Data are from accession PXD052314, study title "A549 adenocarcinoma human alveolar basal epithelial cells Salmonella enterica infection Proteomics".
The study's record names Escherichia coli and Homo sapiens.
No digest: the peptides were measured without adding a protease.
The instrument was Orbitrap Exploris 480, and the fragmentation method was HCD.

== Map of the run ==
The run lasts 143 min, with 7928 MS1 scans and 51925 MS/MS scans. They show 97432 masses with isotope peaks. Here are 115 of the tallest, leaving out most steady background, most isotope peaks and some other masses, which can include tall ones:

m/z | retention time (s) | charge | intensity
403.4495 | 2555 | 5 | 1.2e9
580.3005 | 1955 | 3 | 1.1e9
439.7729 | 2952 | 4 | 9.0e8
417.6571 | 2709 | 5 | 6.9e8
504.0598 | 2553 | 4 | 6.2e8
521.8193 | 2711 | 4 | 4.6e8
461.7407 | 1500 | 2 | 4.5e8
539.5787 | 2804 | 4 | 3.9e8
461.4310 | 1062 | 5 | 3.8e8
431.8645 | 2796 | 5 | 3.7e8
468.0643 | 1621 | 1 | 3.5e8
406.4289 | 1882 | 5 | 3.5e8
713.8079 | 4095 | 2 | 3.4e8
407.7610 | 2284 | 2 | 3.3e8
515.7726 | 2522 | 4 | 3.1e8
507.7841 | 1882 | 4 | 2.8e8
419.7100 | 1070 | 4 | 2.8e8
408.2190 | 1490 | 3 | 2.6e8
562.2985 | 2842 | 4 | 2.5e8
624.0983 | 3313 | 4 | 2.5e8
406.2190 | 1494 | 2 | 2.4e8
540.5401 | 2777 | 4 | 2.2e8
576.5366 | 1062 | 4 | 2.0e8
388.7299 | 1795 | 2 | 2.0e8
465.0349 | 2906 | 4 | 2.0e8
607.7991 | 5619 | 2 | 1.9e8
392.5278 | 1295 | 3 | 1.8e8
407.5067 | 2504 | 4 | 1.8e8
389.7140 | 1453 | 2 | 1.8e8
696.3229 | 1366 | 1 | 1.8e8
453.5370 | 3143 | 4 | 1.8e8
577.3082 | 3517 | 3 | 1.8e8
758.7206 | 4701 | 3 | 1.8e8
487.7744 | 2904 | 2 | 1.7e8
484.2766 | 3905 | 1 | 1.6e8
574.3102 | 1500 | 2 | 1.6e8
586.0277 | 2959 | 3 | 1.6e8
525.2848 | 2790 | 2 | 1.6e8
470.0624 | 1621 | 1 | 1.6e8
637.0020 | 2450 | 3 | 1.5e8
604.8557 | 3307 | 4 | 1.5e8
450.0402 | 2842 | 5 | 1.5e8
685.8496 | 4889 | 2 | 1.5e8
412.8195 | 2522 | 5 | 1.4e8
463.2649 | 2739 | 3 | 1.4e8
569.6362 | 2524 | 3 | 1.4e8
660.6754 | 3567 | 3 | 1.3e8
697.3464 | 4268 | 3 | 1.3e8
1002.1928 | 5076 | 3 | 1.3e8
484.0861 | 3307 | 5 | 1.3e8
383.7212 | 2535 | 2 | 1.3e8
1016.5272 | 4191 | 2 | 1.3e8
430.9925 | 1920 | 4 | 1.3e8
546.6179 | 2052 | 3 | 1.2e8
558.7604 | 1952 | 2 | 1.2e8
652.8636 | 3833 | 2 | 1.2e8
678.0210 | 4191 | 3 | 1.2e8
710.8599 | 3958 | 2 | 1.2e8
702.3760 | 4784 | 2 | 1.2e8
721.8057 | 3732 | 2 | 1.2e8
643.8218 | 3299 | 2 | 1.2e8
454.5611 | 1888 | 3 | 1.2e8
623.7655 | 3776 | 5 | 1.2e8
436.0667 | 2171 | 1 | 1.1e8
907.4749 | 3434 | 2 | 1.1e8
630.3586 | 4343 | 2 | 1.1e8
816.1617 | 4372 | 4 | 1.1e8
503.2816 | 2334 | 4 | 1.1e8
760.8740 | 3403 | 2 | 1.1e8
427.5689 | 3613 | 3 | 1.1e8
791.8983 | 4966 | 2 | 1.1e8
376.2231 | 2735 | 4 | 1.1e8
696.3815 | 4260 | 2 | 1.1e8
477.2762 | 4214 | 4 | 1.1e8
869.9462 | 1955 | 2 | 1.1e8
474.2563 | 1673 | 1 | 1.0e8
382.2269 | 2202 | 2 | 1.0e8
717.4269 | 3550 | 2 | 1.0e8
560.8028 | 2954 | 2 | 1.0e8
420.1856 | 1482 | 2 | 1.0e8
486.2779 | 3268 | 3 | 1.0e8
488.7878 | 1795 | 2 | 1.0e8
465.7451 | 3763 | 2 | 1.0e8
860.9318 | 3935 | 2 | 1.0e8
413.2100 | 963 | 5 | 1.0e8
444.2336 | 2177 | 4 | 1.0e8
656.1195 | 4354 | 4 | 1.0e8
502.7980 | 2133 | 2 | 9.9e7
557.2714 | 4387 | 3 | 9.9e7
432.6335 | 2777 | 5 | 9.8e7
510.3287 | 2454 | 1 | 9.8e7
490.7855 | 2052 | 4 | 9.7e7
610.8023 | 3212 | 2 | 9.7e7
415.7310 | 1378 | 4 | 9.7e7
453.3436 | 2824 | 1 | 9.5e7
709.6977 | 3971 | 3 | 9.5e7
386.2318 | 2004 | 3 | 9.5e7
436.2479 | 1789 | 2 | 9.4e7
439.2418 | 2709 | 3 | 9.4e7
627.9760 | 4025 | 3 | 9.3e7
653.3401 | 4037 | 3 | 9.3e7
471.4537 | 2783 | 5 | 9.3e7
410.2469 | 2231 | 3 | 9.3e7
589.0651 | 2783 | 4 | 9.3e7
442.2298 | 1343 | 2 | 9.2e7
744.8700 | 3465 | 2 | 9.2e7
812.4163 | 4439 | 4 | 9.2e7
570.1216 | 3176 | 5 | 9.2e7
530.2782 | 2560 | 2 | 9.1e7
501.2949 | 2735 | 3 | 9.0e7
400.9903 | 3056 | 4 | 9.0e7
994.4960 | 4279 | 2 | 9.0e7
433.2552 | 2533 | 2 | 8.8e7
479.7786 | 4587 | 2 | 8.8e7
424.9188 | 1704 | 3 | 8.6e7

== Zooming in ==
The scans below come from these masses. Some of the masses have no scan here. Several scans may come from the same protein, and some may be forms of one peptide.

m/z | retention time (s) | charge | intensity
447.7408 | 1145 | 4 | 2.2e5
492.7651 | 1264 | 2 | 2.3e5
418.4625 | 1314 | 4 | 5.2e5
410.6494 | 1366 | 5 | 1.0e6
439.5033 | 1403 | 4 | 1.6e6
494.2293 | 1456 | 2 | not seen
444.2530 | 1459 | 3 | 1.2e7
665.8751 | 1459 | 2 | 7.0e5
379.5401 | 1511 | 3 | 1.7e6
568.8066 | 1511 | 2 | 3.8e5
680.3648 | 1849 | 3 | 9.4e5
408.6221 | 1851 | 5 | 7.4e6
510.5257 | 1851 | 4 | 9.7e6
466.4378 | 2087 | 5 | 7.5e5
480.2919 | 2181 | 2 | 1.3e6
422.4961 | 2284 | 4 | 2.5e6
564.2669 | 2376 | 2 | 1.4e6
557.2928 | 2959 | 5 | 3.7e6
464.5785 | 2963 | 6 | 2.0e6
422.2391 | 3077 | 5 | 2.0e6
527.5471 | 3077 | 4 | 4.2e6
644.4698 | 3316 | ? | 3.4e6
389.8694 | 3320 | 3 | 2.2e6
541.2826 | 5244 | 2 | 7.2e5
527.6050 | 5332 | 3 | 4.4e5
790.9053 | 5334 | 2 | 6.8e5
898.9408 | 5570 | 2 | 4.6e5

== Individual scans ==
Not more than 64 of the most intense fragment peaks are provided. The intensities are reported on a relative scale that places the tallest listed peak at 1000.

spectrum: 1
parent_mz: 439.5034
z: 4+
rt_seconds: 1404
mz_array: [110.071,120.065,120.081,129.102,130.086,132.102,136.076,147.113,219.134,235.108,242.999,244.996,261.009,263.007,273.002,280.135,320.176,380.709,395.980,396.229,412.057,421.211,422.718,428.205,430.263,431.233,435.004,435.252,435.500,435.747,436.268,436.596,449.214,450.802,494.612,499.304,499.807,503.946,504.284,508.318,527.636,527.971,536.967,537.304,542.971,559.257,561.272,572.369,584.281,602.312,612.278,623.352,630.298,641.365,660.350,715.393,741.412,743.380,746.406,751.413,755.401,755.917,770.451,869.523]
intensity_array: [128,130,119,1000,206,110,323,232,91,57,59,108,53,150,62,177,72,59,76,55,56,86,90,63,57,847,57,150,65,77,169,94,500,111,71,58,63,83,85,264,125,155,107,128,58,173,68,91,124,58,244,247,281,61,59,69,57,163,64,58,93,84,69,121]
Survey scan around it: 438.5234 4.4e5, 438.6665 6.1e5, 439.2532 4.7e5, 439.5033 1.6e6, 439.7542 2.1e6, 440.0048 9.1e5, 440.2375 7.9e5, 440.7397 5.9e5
Suggested sequence: RYEYKDGSRKLLVK [99%]
Source protein: Proteasome inhibitor PI31 subunit (PSMF1, Q92530)
Peak annotations:
| m/z | ion |
|---|---|
| 129.102 | y1-H2O |
| 130.086 | y1-NH3 |
| 136.076 | immonium Y |
| 147.113 | y1 |
| 320.176 | b2 |
| 421.211 | int. EYK |
| 428.205 | b6 2+ |
| 435.004 | precursor-H2O 4+ |
| 435.252 | precursor-NH3 4+ |
| 435.500 | precursor-NH3 4+ isotope |
| 435.747 | precursor-NH3 4+ 2nd isotope |
| 436.268 | y11 3+ |
| 449.214 | b3 |
| 450.802 | y8 2+ |
| 499.304 | y9-H2O 2+ |
| 499.807 | y9-NH3 2+ |
| 503.946 | b12 3+ |
| 504.284 | b12 3+ isotope |
| 508.318 | y9 2+ |
| 536.967 | b13 3+ |
| 537.304 | b13 3+ isotope |
| 572.369 | y10 2+ |
| 584.281 | a4 |
| 612.278 | b4 |
| 746.406 | b12-H2O 2+ |
| 755.401 | b12 2+ |

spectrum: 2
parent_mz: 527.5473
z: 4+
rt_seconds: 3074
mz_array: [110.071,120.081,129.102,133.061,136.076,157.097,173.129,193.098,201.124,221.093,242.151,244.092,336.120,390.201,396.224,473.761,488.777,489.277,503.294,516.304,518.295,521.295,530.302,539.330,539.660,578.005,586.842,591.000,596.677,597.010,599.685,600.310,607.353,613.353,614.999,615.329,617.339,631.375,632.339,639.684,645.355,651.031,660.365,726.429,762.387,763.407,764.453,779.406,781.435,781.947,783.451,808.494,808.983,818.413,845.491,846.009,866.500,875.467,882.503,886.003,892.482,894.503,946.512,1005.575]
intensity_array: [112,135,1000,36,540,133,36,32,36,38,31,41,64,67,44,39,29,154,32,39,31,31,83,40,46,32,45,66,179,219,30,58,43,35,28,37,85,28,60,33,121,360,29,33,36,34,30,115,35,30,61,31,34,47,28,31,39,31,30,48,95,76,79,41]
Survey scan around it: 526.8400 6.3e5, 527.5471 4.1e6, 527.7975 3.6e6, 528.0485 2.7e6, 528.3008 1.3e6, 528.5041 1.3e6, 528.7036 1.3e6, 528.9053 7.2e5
Suggested sequence: GVYGDVQRVKILFNKKEN [99%]
Source protein: Polypyrimidine tract-binding protein 1 (PTBP1, P26599)
Peak annotations:
| m/z | ion |
|---|---|
| 120.081 | immonium F |
| 129.102 | a2 |
| 133.061 | y1 |
| 136.076 | immonium Y |
| 157.097 | b2 |
| 193.098 | int. YG-CO |
| 221.093 | int. YG |
| 244.092 | y2-H2O |
| 336.120 | int. YGD |
| 390.201 | y3 |
| 503.294 | y8 2+ |
| 518.295 | y4 |
| 539.330 | y13 3+ |
| 539.660 | y13 3+ isotope |
| 596.677 | y15 3+ |
| 597.010 | y15 3+ isotope |
| 632.339 | y5 |
| 651.031 | y16 3+ |
| 762.387 | y6-NH3 |
| 779.406 | y6 |
| 808.494 | y13 2+ |
| 875.467 | y7-NH3 |
| 886.003 | y15-NH3 2+ |
| 892.482 | y7 |
| 894.503 | y15 2+ |
| 1005.575 | y8 |

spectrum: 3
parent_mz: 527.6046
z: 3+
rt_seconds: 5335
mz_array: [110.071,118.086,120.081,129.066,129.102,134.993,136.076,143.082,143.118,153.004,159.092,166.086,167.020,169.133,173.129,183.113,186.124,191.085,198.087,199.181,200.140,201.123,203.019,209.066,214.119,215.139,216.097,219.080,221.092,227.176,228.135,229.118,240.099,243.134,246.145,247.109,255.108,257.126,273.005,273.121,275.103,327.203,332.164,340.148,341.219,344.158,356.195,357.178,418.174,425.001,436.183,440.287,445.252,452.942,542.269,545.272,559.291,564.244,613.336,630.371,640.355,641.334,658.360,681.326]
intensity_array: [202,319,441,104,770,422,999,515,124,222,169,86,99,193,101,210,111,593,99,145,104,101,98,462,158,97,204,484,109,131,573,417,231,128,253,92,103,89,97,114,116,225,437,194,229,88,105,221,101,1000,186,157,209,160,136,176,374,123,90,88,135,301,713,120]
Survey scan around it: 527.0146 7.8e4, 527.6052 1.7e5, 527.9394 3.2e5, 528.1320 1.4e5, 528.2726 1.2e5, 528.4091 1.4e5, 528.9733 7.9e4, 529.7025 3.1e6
Suggested sequence: SMILNVLEYGSQQV [99%]
Source protein: Proteasome inhibitor PI31 subunit (PSMF1, Q92530)
Peak annotations:
| m/z | ion |
|---|---|
| 118.086 | y1 |
| 136.076 | immonium Y |
| 191.085 | a2 |
| 219.080 | b2 |
| 228.135 | y2-H2O |
| 229.118 | y2-NH3 |
| 246.145 | y2 |
| 255.108 | int. GSQ-H2O |
| 273.121 | int. GSQ |
| 327.203 | int. LNV |
| 332.164 | b3 |
| 341.219 | int. ILN |
| 344.158 | int. SQQ |
| 356.195 | y3-H2O |
| 357.178 | y3-NH3 |
| 436.183 | int. YGSQ |
| 440.287 | int. ILNV |
| 445.252 | b4 |
| 542.269 | b5-NH3 |
| 559.291 | b5 |
| 640.355 | b6-H2O |
| 641.334 | b6-NH3 |
| 658.360 | b6 |
| 681.326 | y6 |

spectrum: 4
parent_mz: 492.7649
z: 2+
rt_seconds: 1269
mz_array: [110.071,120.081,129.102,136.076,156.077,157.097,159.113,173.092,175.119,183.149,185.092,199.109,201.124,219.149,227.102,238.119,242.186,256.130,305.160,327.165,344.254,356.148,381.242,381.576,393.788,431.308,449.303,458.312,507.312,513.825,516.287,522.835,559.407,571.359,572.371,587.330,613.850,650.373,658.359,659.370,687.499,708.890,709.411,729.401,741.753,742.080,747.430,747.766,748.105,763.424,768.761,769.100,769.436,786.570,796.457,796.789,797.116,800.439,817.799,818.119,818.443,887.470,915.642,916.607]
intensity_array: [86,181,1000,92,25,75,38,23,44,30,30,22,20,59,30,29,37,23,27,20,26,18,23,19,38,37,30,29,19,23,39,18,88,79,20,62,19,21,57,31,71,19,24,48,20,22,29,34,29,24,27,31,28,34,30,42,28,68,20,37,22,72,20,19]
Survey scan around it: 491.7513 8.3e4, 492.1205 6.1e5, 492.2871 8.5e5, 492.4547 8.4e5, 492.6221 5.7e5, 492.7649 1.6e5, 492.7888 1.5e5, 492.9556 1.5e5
Suggested sequence: PSAAAAAAAAGR [99%]
Source protein: Polypyrimidine tract-binding protein 1 (PTBP1, P26599)
Peak annotations:
| m/z | ion |
|---|---|
| 157.097 | a2 |
| 175.119 | y1 |
| 185.092 | b2 |
| 238.119 | b3-H2O |
| 256.130 | b3 |
| 327.165 | b4 |
| 516.287 | y6 |
| 587.330 | y7 |
| 658.359 | y8 |
| 729.401 | y9 |
| 800.439 | y10 |
| 887.470 | y11 |

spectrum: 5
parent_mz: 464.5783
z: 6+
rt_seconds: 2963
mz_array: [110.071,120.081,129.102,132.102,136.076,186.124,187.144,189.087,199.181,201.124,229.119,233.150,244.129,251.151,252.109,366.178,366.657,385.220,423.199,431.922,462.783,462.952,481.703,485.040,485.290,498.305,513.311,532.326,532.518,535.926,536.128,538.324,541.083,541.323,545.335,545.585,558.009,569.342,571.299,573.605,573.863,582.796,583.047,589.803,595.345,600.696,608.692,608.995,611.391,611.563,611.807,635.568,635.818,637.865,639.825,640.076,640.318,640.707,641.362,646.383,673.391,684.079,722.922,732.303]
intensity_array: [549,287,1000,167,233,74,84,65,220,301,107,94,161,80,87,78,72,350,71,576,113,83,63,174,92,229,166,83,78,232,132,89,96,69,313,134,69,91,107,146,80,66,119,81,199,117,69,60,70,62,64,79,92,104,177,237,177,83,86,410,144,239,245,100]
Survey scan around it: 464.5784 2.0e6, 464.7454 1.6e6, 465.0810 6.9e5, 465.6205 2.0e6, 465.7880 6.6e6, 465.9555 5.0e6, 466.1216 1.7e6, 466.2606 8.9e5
Suggested sequence: LIDLHNHDLGENHHLRVSFSKSTI [90%]
Source protein: Polypyrimidine tract-binding protein 1 (PTBP1, P26599)
Peak annotations:
| m/z | ion |
|---|---|
| 110.071 | immonium H |
| 120.081 | immonium F |
| 132.102 | y1 |
| 199.181 | a2 |
| 233.150 | y2 |
| 571.299 | y15 3+ |
| 608.995 | y16 3+ |
| 637.865 | y11 2+ |

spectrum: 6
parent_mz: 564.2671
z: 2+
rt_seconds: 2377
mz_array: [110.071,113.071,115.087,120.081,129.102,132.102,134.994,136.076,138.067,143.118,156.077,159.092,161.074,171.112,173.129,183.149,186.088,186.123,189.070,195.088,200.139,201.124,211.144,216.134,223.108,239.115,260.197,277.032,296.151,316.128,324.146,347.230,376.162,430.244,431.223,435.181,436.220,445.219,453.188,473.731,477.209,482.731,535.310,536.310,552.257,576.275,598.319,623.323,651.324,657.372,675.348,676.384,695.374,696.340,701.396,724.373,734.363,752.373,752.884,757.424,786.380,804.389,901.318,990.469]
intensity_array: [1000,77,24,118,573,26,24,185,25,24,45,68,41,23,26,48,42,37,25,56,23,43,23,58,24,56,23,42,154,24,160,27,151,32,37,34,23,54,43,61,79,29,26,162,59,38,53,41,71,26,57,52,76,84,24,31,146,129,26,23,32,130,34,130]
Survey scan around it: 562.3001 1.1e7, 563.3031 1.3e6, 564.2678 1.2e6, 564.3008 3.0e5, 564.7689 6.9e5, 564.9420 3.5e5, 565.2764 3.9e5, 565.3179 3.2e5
Suggested sequence: HWEVVTHGY [99%]
Source protein: Proteasome inhibitor PI31 subunit (PSMF1, Q92530)
Peak annotations:
| m/z | ion |
|---|---|
| 110.071 | immonium H |
| 136.076 | immonium Y |
| 159.092 | immonium W |
| 173.129 | int. VT-CO |
| 195.088 | int. HG |
| 201.124 | int. VT |
| 239.115 | int. TH |
| 296.151 | a2 |
| 316.128 | int. WE |
| 324.146 | b2 |
| 376.162 | y3 |
| 435.181 | b3-H2O |
| 445.219 | b7 2+ |
| 453.188 | b3 |
| 473.731 | b8 2+ |
| 477.209 | y4 |
| 552.257 | b4 |
| 576.275 | y5 |
| 651.324 | b5 |
| 675.348 | y6 |
| 724.373 | a6 |
| 734.363 | b6-H2O |
| 752.373 | b6 |
| 786.380 | y7-H2O |
| 804.389 | y7 |
| 990.469 | y8 |

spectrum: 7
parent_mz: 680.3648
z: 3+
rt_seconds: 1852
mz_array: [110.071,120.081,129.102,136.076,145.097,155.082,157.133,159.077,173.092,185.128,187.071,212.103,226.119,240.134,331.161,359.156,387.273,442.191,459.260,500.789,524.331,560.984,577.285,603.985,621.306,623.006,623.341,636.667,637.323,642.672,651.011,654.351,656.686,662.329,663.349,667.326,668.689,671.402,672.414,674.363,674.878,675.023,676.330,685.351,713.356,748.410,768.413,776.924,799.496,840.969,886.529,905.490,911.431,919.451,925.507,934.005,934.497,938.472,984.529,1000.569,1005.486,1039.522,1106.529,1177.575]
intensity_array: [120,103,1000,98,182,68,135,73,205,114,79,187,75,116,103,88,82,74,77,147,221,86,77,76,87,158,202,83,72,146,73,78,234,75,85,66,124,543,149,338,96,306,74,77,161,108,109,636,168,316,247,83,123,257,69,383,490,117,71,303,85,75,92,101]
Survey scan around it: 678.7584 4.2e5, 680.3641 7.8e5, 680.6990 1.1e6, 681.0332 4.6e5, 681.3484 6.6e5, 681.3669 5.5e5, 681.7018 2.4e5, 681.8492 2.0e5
Suggested sequence: ATGEKGFGYKNSKFHRVI [99%]
Source protein: Peptidyl-prolyl cis-trans isomerase B (PPIB, P23284)
Peak annotations:
| m/z | ion |
|---|---|
| 110.071 | immonium H |
| 120.081 | immonium F |
| 136.076 | immonium Y |
| 145.097 | a2 |
| 155.082 | b2-H2O |
| 159.077 | int. TG |
| 173.092 | b2 |
| 187.071 | int. GE |
| 212.103 | b3-H2O |
| 331.161 | a4 |
| 359.156 | b4 |
| 387.273 | y3 |
| 500.789 | y8 2+ |
| 524.331 | y4 |
| 577.285 | b11 2+ |
| 623.006 | y16 3+ |
| 623.341 | y16 3+ isotope |
| 656.686 | y17 3+ |
| 671.402 | y5 |
| 674.363 | precursor-H2O 3+ |
| 674.878 | y11 2+ |
| 676.330 | b13-NH3 2+ |
| 748.410 | y12 2+ |
| 768.413 | y13-NH3 2+ |
| 776.924 | y13 2+ |
| 799.496 | y6 |
| 840.969 | y14 2+ |
| 886.529 | y7 |
| 905.490 | y15 2+ |
| 911.431 | b9 |
| 934.005 | y16 2+ |
| 984.529 | y17 2+ |
| 1000.569 | y8 |
| 1039.522 | b10 |

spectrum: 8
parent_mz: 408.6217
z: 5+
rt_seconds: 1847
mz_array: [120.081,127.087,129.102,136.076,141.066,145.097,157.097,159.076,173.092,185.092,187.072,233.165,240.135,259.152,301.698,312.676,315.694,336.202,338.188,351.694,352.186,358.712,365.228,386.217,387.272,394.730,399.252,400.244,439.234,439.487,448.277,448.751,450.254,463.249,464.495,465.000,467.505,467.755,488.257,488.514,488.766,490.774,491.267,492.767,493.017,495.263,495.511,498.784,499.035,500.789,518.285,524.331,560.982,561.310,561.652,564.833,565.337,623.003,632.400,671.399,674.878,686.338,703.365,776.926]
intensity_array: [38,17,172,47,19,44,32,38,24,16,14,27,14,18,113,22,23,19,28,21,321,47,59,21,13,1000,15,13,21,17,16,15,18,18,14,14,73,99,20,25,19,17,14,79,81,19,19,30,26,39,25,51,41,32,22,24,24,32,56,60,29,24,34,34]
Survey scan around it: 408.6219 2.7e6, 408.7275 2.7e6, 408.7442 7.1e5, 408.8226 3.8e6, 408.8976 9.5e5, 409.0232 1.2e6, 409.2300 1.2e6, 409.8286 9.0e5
The same neutral mass as scan 7, at another charge and at about the same time. Shared peaks include scan 7's b2, y3, y4, y5, y8 2+, y11 2+, y13 2+ and y16 3+.
Suggested sequence: ATGEKGFGYKNSKFHRVI [99%]
Source protein: Peptidyl-prolyl cis-trans isomerase B (PPIB, P23284)
Peak annotations:
| m/z | ion |
|---|---|
| 120.081 | immonium F |
| 136.076 | immonium Y |
| 145.097 | a2 |
| 173.092 | b2 |
| 336.202 | y5 2+ |
| 387.272 | y3 |
| 450.254 | y11 3+ |
| 500.789 | y8 2+ |
| 518.285 | y13 3+ |
| 524.331 | y4 |
| 560.982 | y14 3+ |
| 564.833 | y9 2+ |
| 565.337 | y9 2+ isotope |
| 623.003 | y16 3+ |
| 671.399 | y5 |
| 674.878 | y11 2+ |
| 776.926 | y13 2+ |

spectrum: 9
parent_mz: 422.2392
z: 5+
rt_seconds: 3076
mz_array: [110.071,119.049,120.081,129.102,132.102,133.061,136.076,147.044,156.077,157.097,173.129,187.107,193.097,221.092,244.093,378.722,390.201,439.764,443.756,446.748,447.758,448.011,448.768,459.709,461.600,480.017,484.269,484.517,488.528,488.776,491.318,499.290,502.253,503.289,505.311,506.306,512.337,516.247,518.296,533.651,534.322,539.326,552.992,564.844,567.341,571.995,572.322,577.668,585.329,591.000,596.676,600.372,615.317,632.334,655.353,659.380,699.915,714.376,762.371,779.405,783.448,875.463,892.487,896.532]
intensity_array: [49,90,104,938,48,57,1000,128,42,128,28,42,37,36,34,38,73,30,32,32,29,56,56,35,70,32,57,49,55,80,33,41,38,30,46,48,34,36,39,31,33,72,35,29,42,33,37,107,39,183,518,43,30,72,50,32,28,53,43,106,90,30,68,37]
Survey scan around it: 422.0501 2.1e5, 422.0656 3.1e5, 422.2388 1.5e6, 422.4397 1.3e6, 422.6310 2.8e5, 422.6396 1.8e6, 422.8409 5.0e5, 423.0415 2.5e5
The same neutral mass as scan 2, at another charge and at about the same time. The peaks in common include scan 2's y3, y4, y5, y6, y7, y8 2+, y13 3+ and y15 3+.
Suggested sequence: GVYGDVQRVKILFNKKEN [99%]
Source protein: Polypyrimidine tract-binding protein 1 (PTBP1, P26599)
Peak annotations:
| m/z | ion |
|---|---|
| 120.081 | immonium F |
| 129.102 | a2 |
| 133.061 | y1 |
| 136.076 | immonium Y |
| 157.097 | b2 |
| 193.097 | int. YG-CO |
| 221.092 | int. YG |
| 244.093 | y2-H2O |
| 390.201 | y3 |
| 446.748 | y7 2+ |
| 503.289 | y8 2+ |
| 506.306 | y12 3+ |
| 518.296 | y4 |
| 539.326 | y13 3+ |
| 567.341 | y9 2+ |
| 577.668 | y14 3+ |
| 596.676 | y15 3+ |
| 615.317 | y5-NH3 |
| 632.334 | y5 |
| 762.371 | y6-NH3 |
| 779.405 | y6 |
| 875.463 | y7-NH3 |
| 892.487 | y7 |

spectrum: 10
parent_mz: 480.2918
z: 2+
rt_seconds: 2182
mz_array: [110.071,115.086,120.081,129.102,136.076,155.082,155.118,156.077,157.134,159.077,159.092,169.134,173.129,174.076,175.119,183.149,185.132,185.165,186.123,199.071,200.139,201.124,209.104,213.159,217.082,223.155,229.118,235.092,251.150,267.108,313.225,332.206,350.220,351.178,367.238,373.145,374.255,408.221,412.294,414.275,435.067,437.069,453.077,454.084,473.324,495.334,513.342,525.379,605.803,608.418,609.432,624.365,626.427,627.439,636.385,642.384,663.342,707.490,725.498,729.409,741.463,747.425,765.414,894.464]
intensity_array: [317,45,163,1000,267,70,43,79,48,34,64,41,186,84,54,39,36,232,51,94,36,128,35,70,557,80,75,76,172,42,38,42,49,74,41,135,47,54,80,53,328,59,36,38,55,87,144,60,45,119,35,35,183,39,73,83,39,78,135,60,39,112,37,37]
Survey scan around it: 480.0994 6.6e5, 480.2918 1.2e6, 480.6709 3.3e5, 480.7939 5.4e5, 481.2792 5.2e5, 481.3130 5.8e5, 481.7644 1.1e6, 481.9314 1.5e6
Suggested sequence: LVKAITVES [99%]
Source protein: Proteasome inhibitor PI31 subunit (PSMF1, Q92530)
Peak annotations:
| m/z | ion |
|---|---|
| 185.165 | a2 |
| 213.159 | b2 |
| 217.082 | y2-H2O |
| 235.092 | y2 |
| 313.225 | int. KAI |
| 412.294 | b4 |
| 414.275 | int. KAIT |
| 525.379 | b5 |
| 608.418 | b6-H2O |
| 626.427 | b6 |
| 707.490 | b7-H2O |
| 725.498 | b7 |
| 729.409 | y7-H2O |
| 747.425 | y7 |

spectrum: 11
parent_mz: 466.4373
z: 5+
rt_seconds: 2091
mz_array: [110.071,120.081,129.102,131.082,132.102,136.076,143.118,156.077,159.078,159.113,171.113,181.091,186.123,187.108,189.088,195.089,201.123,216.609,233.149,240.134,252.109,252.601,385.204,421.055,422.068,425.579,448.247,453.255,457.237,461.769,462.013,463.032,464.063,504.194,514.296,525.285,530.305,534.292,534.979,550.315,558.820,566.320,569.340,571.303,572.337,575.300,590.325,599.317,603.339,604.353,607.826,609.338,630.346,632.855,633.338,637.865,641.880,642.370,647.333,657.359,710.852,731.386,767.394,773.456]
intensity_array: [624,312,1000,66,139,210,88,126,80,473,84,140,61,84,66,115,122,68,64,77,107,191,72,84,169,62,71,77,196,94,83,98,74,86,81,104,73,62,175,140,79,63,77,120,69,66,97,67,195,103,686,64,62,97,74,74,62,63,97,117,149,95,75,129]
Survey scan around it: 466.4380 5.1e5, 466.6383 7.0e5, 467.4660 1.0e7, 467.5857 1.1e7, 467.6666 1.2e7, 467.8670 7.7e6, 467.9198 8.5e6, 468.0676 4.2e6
Relative to scan 5, the neutral mass is about 454.28 Da lighter. Shared peaks include that scan's y1, y2, y11 2+ and y15 3+.
Suggested sequence: HNHDLGENHHLRVSFSKSTI [90%]
Source protein: Polypyrimidine tract-binding protein 1 (PTBP1, P26599) (or a close relative)
Peak annotations:
| m/z | ion |
|---|---|
| 110.071 | immonium H |
| 120.081 | immonium F |
| 132.102 | y1 |
| 195.089 | b3 2+ |
| 233.149 | y2 |
| 252.109 | b2 |
| 252.601 | b4 2+ |
| 385.204 | y7 2+ |
| 425.579 | y11 3+ |
| 463.032 | precursor-NH3 5+ |
| 504.194 | b4 |
| 569.340 | y10 2+ |
| 571.303 | y15 3+ |
| 637.865 | y11 2+ |
| 647.333 | y17 3+ |

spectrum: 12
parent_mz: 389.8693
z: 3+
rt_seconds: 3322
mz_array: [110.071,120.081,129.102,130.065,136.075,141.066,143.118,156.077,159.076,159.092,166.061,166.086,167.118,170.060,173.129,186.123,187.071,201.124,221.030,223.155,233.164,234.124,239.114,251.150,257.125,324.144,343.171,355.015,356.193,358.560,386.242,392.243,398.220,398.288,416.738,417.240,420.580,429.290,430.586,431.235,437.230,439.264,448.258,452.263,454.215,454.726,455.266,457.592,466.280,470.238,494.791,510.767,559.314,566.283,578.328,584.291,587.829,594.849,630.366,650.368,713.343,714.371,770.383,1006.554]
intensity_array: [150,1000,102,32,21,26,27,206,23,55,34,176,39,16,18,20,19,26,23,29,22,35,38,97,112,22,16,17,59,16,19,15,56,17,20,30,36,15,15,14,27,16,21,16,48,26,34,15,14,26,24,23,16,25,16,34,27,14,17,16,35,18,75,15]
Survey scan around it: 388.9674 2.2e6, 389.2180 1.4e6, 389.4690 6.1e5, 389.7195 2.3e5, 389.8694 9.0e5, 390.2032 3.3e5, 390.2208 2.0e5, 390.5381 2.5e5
Suggested sequence: FLHWEVVTH [99%]
Source protein: Proteasome inhibitor PI31 subunit (PSMF1, Q92530)
Peak annotations:
| m/z | ion |
|---|---|
| 110.071 | immonium H |
| 120.081 | immonium F |
| 156.077 | y1 |
| 159.092 | immonium W |
| 173.129 | int. VT-CO |
| 201.124 | int. VT |
| 223.155 | int. LH-CO |
| 233.164 | a2 |
| 239.114 | y2-H2O |
| 251.150 | int. LH |
| 257.125 | y2 |
| 324.144 | int. HW |
| 356.193 | y3 |
| 398.220 | b3 |
| 437.230 | int. LHW |
| 455.266 | y4 |
| 510.767 | y8 2+ |
| 566.283 | b4-H2O |
| 713.343 | b5 |
| 770.383 | y6 |

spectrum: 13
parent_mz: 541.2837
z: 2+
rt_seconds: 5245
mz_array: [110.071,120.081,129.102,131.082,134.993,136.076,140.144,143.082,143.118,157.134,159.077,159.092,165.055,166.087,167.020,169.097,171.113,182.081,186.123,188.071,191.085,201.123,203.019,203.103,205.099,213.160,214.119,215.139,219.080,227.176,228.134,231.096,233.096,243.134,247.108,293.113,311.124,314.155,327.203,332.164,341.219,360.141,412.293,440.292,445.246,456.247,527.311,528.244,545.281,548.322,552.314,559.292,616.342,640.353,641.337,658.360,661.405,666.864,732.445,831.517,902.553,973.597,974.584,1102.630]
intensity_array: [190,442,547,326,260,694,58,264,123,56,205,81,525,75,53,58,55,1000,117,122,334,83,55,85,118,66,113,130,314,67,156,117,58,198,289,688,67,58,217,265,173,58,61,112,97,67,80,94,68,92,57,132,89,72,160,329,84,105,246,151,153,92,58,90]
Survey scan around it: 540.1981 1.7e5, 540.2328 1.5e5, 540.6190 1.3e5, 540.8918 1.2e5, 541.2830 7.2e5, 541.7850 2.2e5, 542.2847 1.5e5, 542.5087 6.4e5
Against scan 3, the neutral mass is about 499.24 Da lighter. The peaks in common include that scan's b2, b3, b4, b5 and b6. Shifted by that mass: that scan's y6 to 182.081 (y1 here).
Suggested sequence: SMILNVLEY [98%]
Source protein: Proteasome inhibitor PI31 subunit (PSMF1, Q92530)
Peak annotations:
| m/z | ion |
|---|---|
| 136.076 | immonium Y |
| 182.081 | y1 |
| 191.085 | a2 |
| 219.080 | b2 |
| 293.113 | y2-H2O |
| 311.124 | y2 |
| 314.155 | b3-H2O |
| 327.203 | int. LNV |
| 332.164 | b3 |
| 341.219 | int. ILN |
| 445.246 | b4 |
| 456.247 | int. NVLE |
| 559.292 | b5 |
| 640.353 | b6-H2O |
| 641.337 | b6-NH3 |
| 658.360 | b6 |

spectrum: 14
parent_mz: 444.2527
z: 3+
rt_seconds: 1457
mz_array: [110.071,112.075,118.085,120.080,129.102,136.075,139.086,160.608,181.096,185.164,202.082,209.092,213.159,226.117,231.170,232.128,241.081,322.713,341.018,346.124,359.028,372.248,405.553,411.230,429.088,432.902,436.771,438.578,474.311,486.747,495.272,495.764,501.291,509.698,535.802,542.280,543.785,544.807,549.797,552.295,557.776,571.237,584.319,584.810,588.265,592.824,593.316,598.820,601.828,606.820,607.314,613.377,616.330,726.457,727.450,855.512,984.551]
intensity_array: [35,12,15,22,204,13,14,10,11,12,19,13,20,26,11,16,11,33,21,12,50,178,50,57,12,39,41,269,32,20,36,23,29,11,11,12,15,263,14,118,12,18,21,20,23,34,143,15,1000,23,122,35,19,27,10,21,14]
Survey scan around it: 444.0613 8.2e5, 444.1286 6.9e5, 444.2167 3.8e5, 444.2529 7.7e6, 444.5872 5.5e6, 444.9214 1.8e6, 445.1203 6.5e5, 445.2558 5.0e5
Suggested sequence: KNSEELRSRIV [99%]
Source protein: Proteasome inhibitor PI31 subunit (PSMF1, Q92530)
Peak annotations:
| m/z | ion |
|---|---|
| 118.085 | y1 |
| 202.082 | int. NS |
| 213.159 | y2-H2O |
| 226.117 | b2-NH3 |
| 231.170 | y2 |
| 346.124 | int. SEE |
| 372.248 | y6 2+ |
| 436.771 | y7 2+ |
| 438.578 | precursor-NH3 3+ |
| 501.291 | y8 2+ |
| 535.802 | y9-H2O 2+ |
| 542.280 | b9-NH3 2+ |
| 544.807 | y9 2+ |
| 571.237 | b5-NH3 |
| 588.265 | b5 |
| 592.824 | y10-H2O 2+ |
| 593.316 | y10-NH3 2+ |
| 598.820 | b10-NH3 2+ |
| 601.828 | y10 2+ |
| 613.377 | y5-NH3 |
| 726.457 | y6-NH3 |
| 855.512 | y7-NH3 |
| 984.551 | y8-NH3 |

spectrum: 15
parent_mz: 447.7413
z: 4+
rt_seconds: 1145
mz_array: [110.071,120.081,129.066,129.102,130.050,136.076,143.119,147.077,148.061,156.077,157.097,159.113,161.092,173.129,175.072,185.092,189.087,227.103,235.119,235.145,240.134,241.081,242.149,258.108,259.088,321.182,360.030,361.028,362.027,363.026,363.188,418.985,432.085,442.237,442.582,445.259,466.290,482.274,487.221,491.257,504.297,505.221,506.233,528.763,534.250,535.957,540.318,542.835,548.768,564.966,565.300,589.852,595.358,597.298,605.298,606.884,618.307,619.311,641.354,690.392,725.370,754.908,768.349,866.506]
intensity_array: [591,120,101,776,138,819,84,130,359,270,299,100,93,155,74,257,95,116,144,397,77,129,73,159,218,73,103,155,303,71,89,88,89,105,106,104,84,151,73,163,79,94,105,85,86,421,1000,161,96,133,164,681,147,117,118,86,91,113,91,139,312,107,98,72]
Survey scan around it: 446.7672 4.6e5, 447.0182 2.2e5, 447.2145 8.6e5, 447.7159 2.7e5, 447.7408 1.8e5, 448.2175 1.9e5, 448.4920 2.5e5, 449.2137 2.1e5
Suggested sequence: DPLRIPPHHPHTSRQ [90%]
Source protein: Proteasome inhibitor PI31 subunit (PSMF1, Q92530)
Peak annotations:
| m/z | ion |
|---|---|
| 110.071 | immonium H |
| 129.066 | y1-H2O |
| 130.050 | y1-NH3 |
| 147.077 | y1 |
| 185.092 | a2 |
| 363.188 | y6 2+ |
| 418.985 | y14 4+ |
| 482.274 | b4 |
| 491.257 | y4 |
| 548.768 | y9 2+ |
| 595.358 | b5 |
| 597.298 | y10 2+ |
| 725.370 | y6 |

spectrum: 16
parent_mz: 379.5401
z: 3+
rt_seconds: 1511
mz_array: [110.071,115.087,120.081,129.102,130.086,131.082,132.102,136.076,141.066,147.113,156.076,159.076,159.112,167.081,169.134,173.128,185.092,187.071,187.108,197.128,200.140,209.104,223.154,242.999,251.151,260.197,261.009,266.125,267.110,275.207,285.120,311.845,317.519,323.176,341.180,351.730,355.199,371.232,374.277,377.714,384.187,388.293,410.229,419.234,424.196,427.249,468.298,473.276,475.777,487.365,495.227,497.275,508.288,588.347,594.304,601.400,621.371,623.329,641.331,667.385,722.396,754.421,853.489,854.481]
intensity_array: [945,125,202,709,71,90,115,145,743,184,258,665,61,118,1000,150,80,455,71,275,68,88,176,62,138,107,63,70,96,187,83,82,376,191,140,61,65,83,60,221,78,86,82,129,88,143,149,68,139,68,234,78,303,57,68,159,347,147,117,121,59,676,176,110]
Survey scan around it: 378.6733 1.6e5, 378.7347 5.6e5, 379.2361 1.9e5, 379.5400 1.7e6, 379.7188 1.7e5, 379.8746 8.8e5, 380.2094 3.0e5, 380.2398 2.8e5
Suggested sequence: ADPVSAQHAKL [99%]
Source protein: Polypyrimidine tract-binding protein 1 (PTBP1, P26599)
Peak annotations:
| m/z | ion |
|---|---|
| 110.071 | immonium H |
| 132.102 | y1 |
| 159.076 | a2 |
| 187.071 | b2 |
| 260.197 | y2 |
| 317.519 | y9 3+ |
| 355.199 | int. PVSA |
| 377.714 | y7 2+ |
| 424.196 | int. SAQH |
| 427.249 | y8 2+ |
| 468.298 | y4 |
| 475.777 | y9 2+ |
| 667.385 | y6 |
| 754.421 | y7 |
| 853.489 | y8 |

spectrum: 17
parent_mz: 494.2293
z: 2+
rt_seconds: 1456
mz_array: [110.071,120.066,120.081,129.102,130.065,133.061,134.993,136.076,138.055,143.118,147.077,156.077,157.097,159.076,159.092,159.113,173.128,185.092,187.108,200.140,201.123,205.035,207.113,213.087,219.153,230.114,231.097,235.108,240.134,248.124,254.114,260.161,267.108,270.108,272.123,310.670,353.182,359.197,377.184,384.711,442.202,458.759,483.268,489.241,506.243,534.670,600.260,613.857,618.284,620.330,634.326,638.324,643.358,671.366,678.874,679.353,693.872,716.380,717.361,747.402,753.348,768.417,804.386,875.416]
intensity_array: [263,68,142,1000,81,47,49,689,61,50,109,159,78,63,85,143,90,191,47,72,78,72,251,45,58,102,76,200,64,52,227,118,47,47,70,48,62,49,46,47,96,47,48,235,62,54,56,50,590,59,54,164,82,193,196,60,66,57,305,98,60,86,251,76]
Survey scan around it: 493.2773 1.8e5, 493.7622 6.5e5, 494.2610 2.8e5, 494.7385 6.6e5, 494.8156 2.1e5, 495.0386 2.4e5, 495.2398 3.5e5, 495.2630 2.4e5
Suggested sequence: YADPVSAQH [70%]
Source protein: Polypyrimidine tract-binding protein 1 (PTBP1, P26599), if the peptide is right
Peak annotations:
| m/z | ion |
|---|---|
| 110.071 | immonium H |
| 136.076 | immonium Y |
| 156.077 | y1 |
| 207.113 | a2 |
| 235.108 | b2 |
| 267.108 | y2-NH3 |
| 377.184 | y7 2+ |
| 442.202 | y4 |
| 638.324 | y6 |
| 753.348 | y7 |

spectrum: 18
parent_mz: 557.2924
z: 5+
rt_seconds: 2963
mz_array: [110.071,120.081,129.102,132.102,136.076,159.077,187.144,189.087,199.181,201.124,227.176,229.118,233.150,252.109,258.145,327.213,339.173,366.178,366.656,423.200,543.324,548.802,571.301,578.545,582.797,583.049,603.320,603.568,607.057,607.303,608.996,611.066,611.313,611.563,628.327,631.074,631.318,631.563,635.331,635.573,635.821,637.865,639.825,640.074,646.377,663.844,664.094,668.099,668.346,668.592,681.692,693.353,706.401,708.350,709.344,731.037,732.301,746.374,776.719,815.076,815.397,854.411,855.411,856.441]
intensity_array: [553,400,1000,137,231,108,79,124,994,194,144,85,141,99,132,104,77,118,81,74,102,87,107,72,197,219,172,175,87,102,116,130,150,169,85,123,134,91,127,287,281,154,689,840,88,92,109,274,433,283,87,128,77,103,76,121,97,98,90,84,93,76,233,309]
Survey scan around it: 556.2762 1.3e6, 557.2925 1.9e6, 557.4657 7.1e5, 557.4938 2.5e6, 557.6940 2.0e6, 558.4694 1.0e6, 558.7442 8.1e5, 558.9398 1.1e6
The same neutral mass as scan 5, in a different charge state and at about the same time. The peaks in common include scan 5's y1, y2, y11 2+, y15 3+ and y16 3+.
Suggested sequence: LIDLHNHDLGENHHLRVSFSKSTI [90%]
Source protein: Polypyrimidine tract-binding protein 1 (PTBP1, P26599)
Peak annotations:
| m/z | ion |
|---|---|
| 110.071 | immonium H |
| 120.081 | immonium F |
| 132.102 | y1 |
| 199.181 | a2 |
| 227.176 | b2 |
| 233.150 | y2 |
| 366.178 | int. DLH |
| 423.200 | int. HDLG |
| 571.301 | y15 3+ |
| 608.996 | y16 3+ |
| 637.865 | y11 2+ |
| 731.037 | y19 3+ |
| 776.719 | y20 3+ |
| 856.441 | y15 2+ |

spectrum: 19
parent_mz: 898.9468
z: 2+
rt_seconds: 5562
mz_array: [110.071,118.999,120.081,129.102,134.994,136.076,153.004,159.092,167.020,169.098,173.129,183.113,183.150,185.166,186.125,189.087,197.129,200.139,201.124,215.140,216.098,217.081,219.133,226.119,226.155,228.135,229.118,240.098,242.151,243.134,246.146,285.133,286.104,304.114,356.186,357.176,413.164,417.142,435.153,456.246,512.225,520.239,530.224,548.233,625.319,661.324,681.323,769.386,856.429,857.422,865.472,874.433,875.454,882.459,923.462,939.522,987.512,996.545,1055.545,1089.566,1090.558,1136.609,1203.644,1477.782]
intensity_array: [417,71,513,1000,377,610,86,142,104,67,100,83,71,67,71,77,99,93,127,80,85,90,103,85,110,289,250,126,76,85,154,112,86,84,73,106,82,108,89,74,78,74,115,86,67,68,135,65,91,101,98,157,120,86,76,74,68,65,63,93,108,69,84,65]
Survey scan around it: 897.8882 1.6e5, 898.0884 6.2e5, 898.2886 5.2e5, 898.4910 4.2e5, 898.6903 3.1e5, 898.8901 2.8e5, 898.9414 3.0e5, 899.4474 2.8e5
Compared with scan 3, this peptide measures about 216.09 Da heavier. Recurring here: scan 3's y2 and y6. Shifted by that mass: that scan's b4 to 661.324 (b6 here), b6 to 874.433 (b8 here).
Suggested sequence: ESSMILNVLEYGSQQV [90%]
Source protein: Proteasome inhibitor PI31 subunit (PSMF1, Q92530)
Peak annotations:
| m/z | ion |
|---|---|
| 136.076 | immonium Y |
| 189.087 | a2 |
| 217.081 | b2 |
| 228.135 | y2-H2O |
| 229.118 | y2-NH3 |
| 246.146 | y2 |
| 286.104 | b3-H2O |
| 304.114 | b3 |
| 357.176 | y3-NH3 |
| 417.142 | b4-H2O |
| 435.153 | b4 |
| 456.246 | int. NVLE |
| 530.224 | b5-H2O |
| 548.233 | b5 |
| 661.324 | b6 |
| 681.323 | y6 |
| 856.429 | b8-H2O |
| 857.422 | b8-NH3 |
| 874.433 | b8 |
| 923.462 | y8 |
| 987.512 | b9 |

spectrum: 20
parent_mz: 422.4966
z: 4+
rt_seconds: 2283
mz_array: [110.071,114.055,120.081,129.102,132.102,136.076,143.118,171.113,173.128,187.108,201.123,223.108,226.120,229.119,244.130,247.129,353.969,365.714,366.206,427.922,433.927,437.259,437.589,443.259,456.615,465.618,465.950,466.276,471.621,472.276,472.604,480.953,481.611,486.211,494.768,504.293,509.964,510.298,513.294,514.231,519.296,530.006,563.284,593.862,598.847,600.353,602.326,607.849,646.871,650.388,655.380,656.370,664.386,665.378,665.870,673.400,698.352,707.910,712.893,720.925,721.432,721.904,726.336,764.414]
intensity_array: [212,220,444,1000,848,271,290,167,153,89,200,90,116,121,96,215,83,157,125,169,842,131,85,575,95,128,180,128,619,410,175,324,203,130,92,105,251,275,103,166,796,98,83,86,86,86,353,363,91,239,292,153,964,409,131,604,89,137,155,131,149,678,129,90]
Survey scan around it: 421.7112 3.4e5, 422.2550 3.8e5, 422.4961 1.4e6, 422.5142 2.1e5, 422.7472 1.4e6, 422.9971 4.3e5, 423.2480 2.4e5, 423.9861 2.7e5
Suggested sequence: [+42.0106]-ADKEKKKKESILDL [90%]
Source protein: U6 snRNA-associated Sm-like protein LSm7 (LSM7, Q9UK45)
Peak annotations:
| m/z | ion |
|---|---|
| 114.055 | b1 |
| 132.102 | y1 |
| 229.119 | y2-H2O |
| 247.129 | y2 |
| 443.259 | b11 3+ |
| 480.953 | b12 3+ |
| 519.296 | b13 3+ |
| 655.380 | b11-H2O 2+ |
| 664.386 | b11 2+ |
| 720.925 | b12 2+ |
| 721.432 | y12-NH3 2+ |

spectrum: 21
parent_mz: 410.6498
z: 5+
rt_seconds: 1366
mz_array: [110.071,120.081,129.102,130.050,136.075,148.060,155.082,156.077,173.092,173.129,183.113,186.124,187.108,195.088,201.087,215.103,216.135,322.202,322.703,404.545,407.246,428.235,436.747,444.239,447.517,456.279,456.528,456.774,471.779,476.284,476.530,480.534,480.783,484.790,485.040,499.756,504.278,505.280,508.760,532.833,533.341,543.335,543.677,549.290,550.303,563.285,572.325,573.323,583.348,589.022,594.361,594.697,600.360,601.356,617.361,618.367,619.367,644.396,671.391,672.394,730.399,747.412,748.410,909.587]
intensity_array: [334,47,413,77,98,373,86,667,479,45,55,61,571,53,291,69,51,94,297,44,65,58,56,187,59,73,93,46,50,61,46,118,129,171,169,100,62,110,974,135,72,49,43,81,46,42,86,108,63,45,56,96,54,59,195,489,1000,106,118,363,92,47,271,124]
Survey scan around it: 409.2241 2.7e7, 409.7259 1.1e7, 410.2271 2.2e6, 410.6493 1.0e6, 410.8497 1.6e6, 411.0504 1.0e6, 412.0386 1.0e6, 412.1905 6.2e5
Suggested sequence: LNGHKLHGKPIRITLSKH [85%]
Source protein: Polypyrimidine tract-binding protein 1 (PTBP1, P26599)
Peak annotations:
| m/z | ion |
|---|---|
| 110.071 | immonium H |
| 156.077 | y1 |
| 543.335 | y14 3+ |
| 550.303 | b5 |
| 589.022 | y15 3+ |

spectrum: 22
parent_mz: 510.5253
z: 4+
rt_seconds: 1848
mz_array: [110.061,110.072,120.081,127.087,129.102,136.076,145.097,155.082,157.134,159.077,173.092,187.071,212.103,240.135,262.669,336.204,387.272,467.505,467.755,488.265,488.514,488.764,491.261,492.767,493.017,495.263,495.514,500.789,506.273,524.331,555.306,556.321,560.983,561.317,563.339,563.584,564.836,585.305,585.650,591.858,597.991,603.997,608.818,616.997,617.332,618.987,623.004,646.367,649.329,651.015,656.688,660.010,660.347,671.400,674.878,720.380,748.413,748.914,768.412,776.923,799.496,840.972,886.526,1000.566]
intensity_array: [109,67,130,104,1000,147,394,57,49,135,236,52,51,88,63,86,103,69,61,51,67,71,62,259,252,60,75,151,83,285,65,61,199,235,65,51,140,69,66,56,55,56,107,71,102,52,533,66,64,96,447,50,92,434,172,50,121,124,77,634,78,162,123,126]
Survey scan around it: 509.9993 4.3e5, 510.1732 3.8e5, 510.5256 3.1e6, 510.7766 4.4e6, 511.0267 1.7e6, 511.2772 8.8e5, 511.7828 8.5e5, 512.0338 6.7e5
The same neutral mass as scan 8, at another charge and at about the same time. Recurring here: that scan's y5, y5 2+, y8 2+, y9 2+, y11 2+, y13 2+, y14 3+ and y16 3+.
Suggested sequence: ATGEKGFGYKNSKFHRVI [99%]
Source protein: Peptidyl-prolyl cis-trans isomerase B (PPIB, P23284)
Peak annotations:
| m/z | ion |
|---|---|
| 110.072 | immonium H |
| 120.081 | immonium F |
| 136.076 | immonium Y |
| 145.097 | a2 |
| 155.082 | b2-H2O |
| 159.077 | int. TG |
| 173.092 | b2 |
| 187.071 | int. GE |
| 212.103 | b3-H2O |
| 262.669 | y4 2+ |
| 336.204 | y5 2+ |
| 387.272 | y3 |
| 467.505 | y16 4+ |
| 467.755 | y16 4+ isotope |
| 492.767 | y17 4+ |
| 493.017 | y17 4+ isotope |
| 500.789 | y8 2+ |
| 506.273 | precursor-NH3 4+ |
| 524.331 | y4 |
| 556.321 | y9-NH3 2+ |
| 560.983 | y14 3+ |
| 561.317 | y14 3+ isotope |
| 564.836 | y9 2+ |
| 603.997 | y15 3+ |
| 623.004 | y16 3+ |
| 646.367 | y10 2+ |
| 656.688 | y17 3+ |
| 671.400 | y5 |
| 674.878 | y11 2+ |
| 748.413 | y12 2+ |
| 748.914 | y12 2+ isotope |
| 768.412 | y13-NH3 2+ |
| 776.923 | y13 2+ |
| 799.496 | y6 |
| 840.972 | y14 2+ |
| 886.526 | y7 |
| 1000.566 | y8 |

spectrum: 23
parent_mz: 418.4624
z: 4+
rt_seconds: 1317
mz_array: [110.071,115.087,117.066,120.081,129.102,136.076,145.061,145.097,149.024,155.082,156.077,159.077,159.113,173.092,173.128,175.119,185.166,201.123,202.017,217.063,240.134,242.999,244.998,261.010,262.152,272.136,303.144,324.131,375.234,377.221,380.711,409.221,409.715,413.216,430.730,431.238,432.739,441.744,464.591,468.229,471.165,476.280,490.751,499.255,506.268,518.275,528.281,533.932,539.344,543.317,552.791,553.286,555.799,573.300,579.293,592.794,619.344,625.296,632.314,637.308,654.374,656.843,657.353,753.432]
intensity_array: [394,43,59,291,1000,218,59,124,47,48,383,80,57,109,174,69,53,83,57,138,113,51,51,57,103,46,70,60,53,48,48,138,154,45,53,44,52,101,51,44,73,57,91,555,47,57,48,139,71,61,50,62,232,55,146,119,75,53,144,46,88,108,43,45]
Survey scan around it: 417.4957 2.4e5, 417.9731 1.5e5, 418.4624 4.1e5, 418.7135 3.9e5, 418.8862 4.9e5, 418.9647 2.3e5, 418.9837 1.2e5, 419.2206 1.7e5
Compared with scan 22, this peptide measures about 368.25 Da lighter. Shared peaks include that scan's b2. Moved by the same mass: that scan's y4 to 156.077 (y1 here), y5 to 303.144 (y2 here), y6 to 431.238 (y3 here), y7 to 518.275 (y4 here), y8 to 632.314 (y5 here).
Suggested sequence: ATGEKGFGYKNSKFH [99%]
Source protein: Peptidyl-prolyl cis-trans isomerase B (PPIB, P23284)
Peak annotations:
| m/z | ion |
|---|---|
| 110.071 | immonium H |
| 120.081 | immonium F |
| 136.076 | immonium Y |
| 145.097 | a2 |
| 155.082 | b2-H2O |
| 156.077 | y1 |
| 173.092 | b2 |
| 303.144 | y2 |
| 380.711 | y6 2+ |
| 431.238 | y3 |
| 490.751 | y8 2+ |
| 518.275 | y4 |
| 533.932 | y14 3+ |
| 592.794 | y10 2+ |
| 632.314 | y5 |
| 656.843 | y11 2+ |

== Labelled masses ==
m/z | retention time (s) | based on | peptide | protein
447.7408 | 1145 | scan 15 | DPLRIPPHHPHTSRQ | PSMF1
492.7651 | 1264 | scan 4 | PSAAAAAAAAGR | PTBP1
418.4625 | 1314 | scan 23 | ATGEKGFGYKNSKFH | PPIB
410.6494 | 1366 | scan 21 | LNGHKLHGKPIRITLSKH | PTBP1
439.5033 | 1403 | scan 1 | RYEYKDGSRKLLVK | PSMF1
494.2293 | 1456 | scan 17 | YADPVSAQH (uncertain) | PTBP1, if the peptide is right
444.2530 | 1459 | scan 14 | KNSEELRSRIV | PSMF1
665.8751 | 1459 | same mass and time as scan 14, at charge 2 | KNSEELRSRIV | PSMF1
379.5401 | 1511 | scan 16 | ADPVSAQHAKL | PTBP1
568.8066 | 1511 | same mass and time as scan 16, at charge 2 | ADPVSAQHAKL | PTBP1
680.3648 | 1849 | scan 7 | ATGEKGFGYKNSKFHRVI | PPIB
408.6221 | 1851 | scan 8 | ATGEKGFGYKNSKFHRVI | PPIB
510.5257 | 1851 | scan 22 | ATGEKGFGYKNSKFHRVI | PPIB
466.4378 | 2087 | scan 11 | HNHDLGENHHLRVSFSKSTI | PTBP1 (or a close relative)
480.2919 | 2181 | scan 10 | LVKAITVES | PSMF1
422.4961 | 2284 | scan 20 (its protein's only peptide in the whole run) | [+42.0106]-ADKEKKKKESILDL | LSM7 (rests on one peptide)
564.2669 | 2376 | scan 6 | HWEVVTHGY | PSMF1
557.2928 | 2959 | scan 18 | LIDLHNHDLGENHHLRVSFSKSTI | PTBP1
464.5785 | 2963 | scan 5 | LIDLHNHDLGENHHLRVSFSKSTI | PTBP1
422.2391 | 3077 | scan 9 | GVYGDVQRVKILFNKKEN | PTBP1
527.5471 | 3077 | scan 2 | GVYGDVQRVKILFNKKEN | PTBP1
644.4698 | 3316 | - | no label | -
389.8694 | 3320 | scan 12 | FLHWEVVTH | PSMF1
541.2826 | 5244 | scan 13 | SMILNVLEY | PSMF1
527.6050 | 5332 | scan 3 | SMILNVLEYGSQQV | PSMF1
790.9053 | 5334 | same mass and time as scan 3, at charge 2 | SMILNVLEYGSQQV | PSMF1
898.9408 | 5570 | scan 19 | ESSMILNVLEYGSQQV | PSMF1

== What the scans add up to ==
- Scans 1, 3, 6, 10, 12, 13, 14, 15 and 19: 9 peptides of Proteasome inhibitor PI31 subunit (PSMF1, Q92530). These scans cover residues 25-35, 68-101, 125-135 and 167-181 of its 271 residues.
- Scans 2, 4, 5, 9, 11, 16, 18 and 21: 6 peptides of Polypyrimidine tract-binding protein 1 (PTBP1, P26599). These scans cover residues 229-239, 340-351, 385-402, 420-437 and 534-557 of its 557 residues. 1 of the peptides could also come from a close relative. Scan 17 may belong here too.
- Scans 7, 8, 22 and 23: 2 peptides of Peptidyl-prolyl cis-trans isomerase B (PPIB, P23284). These scans cover residues 80-97 of its 216 residues.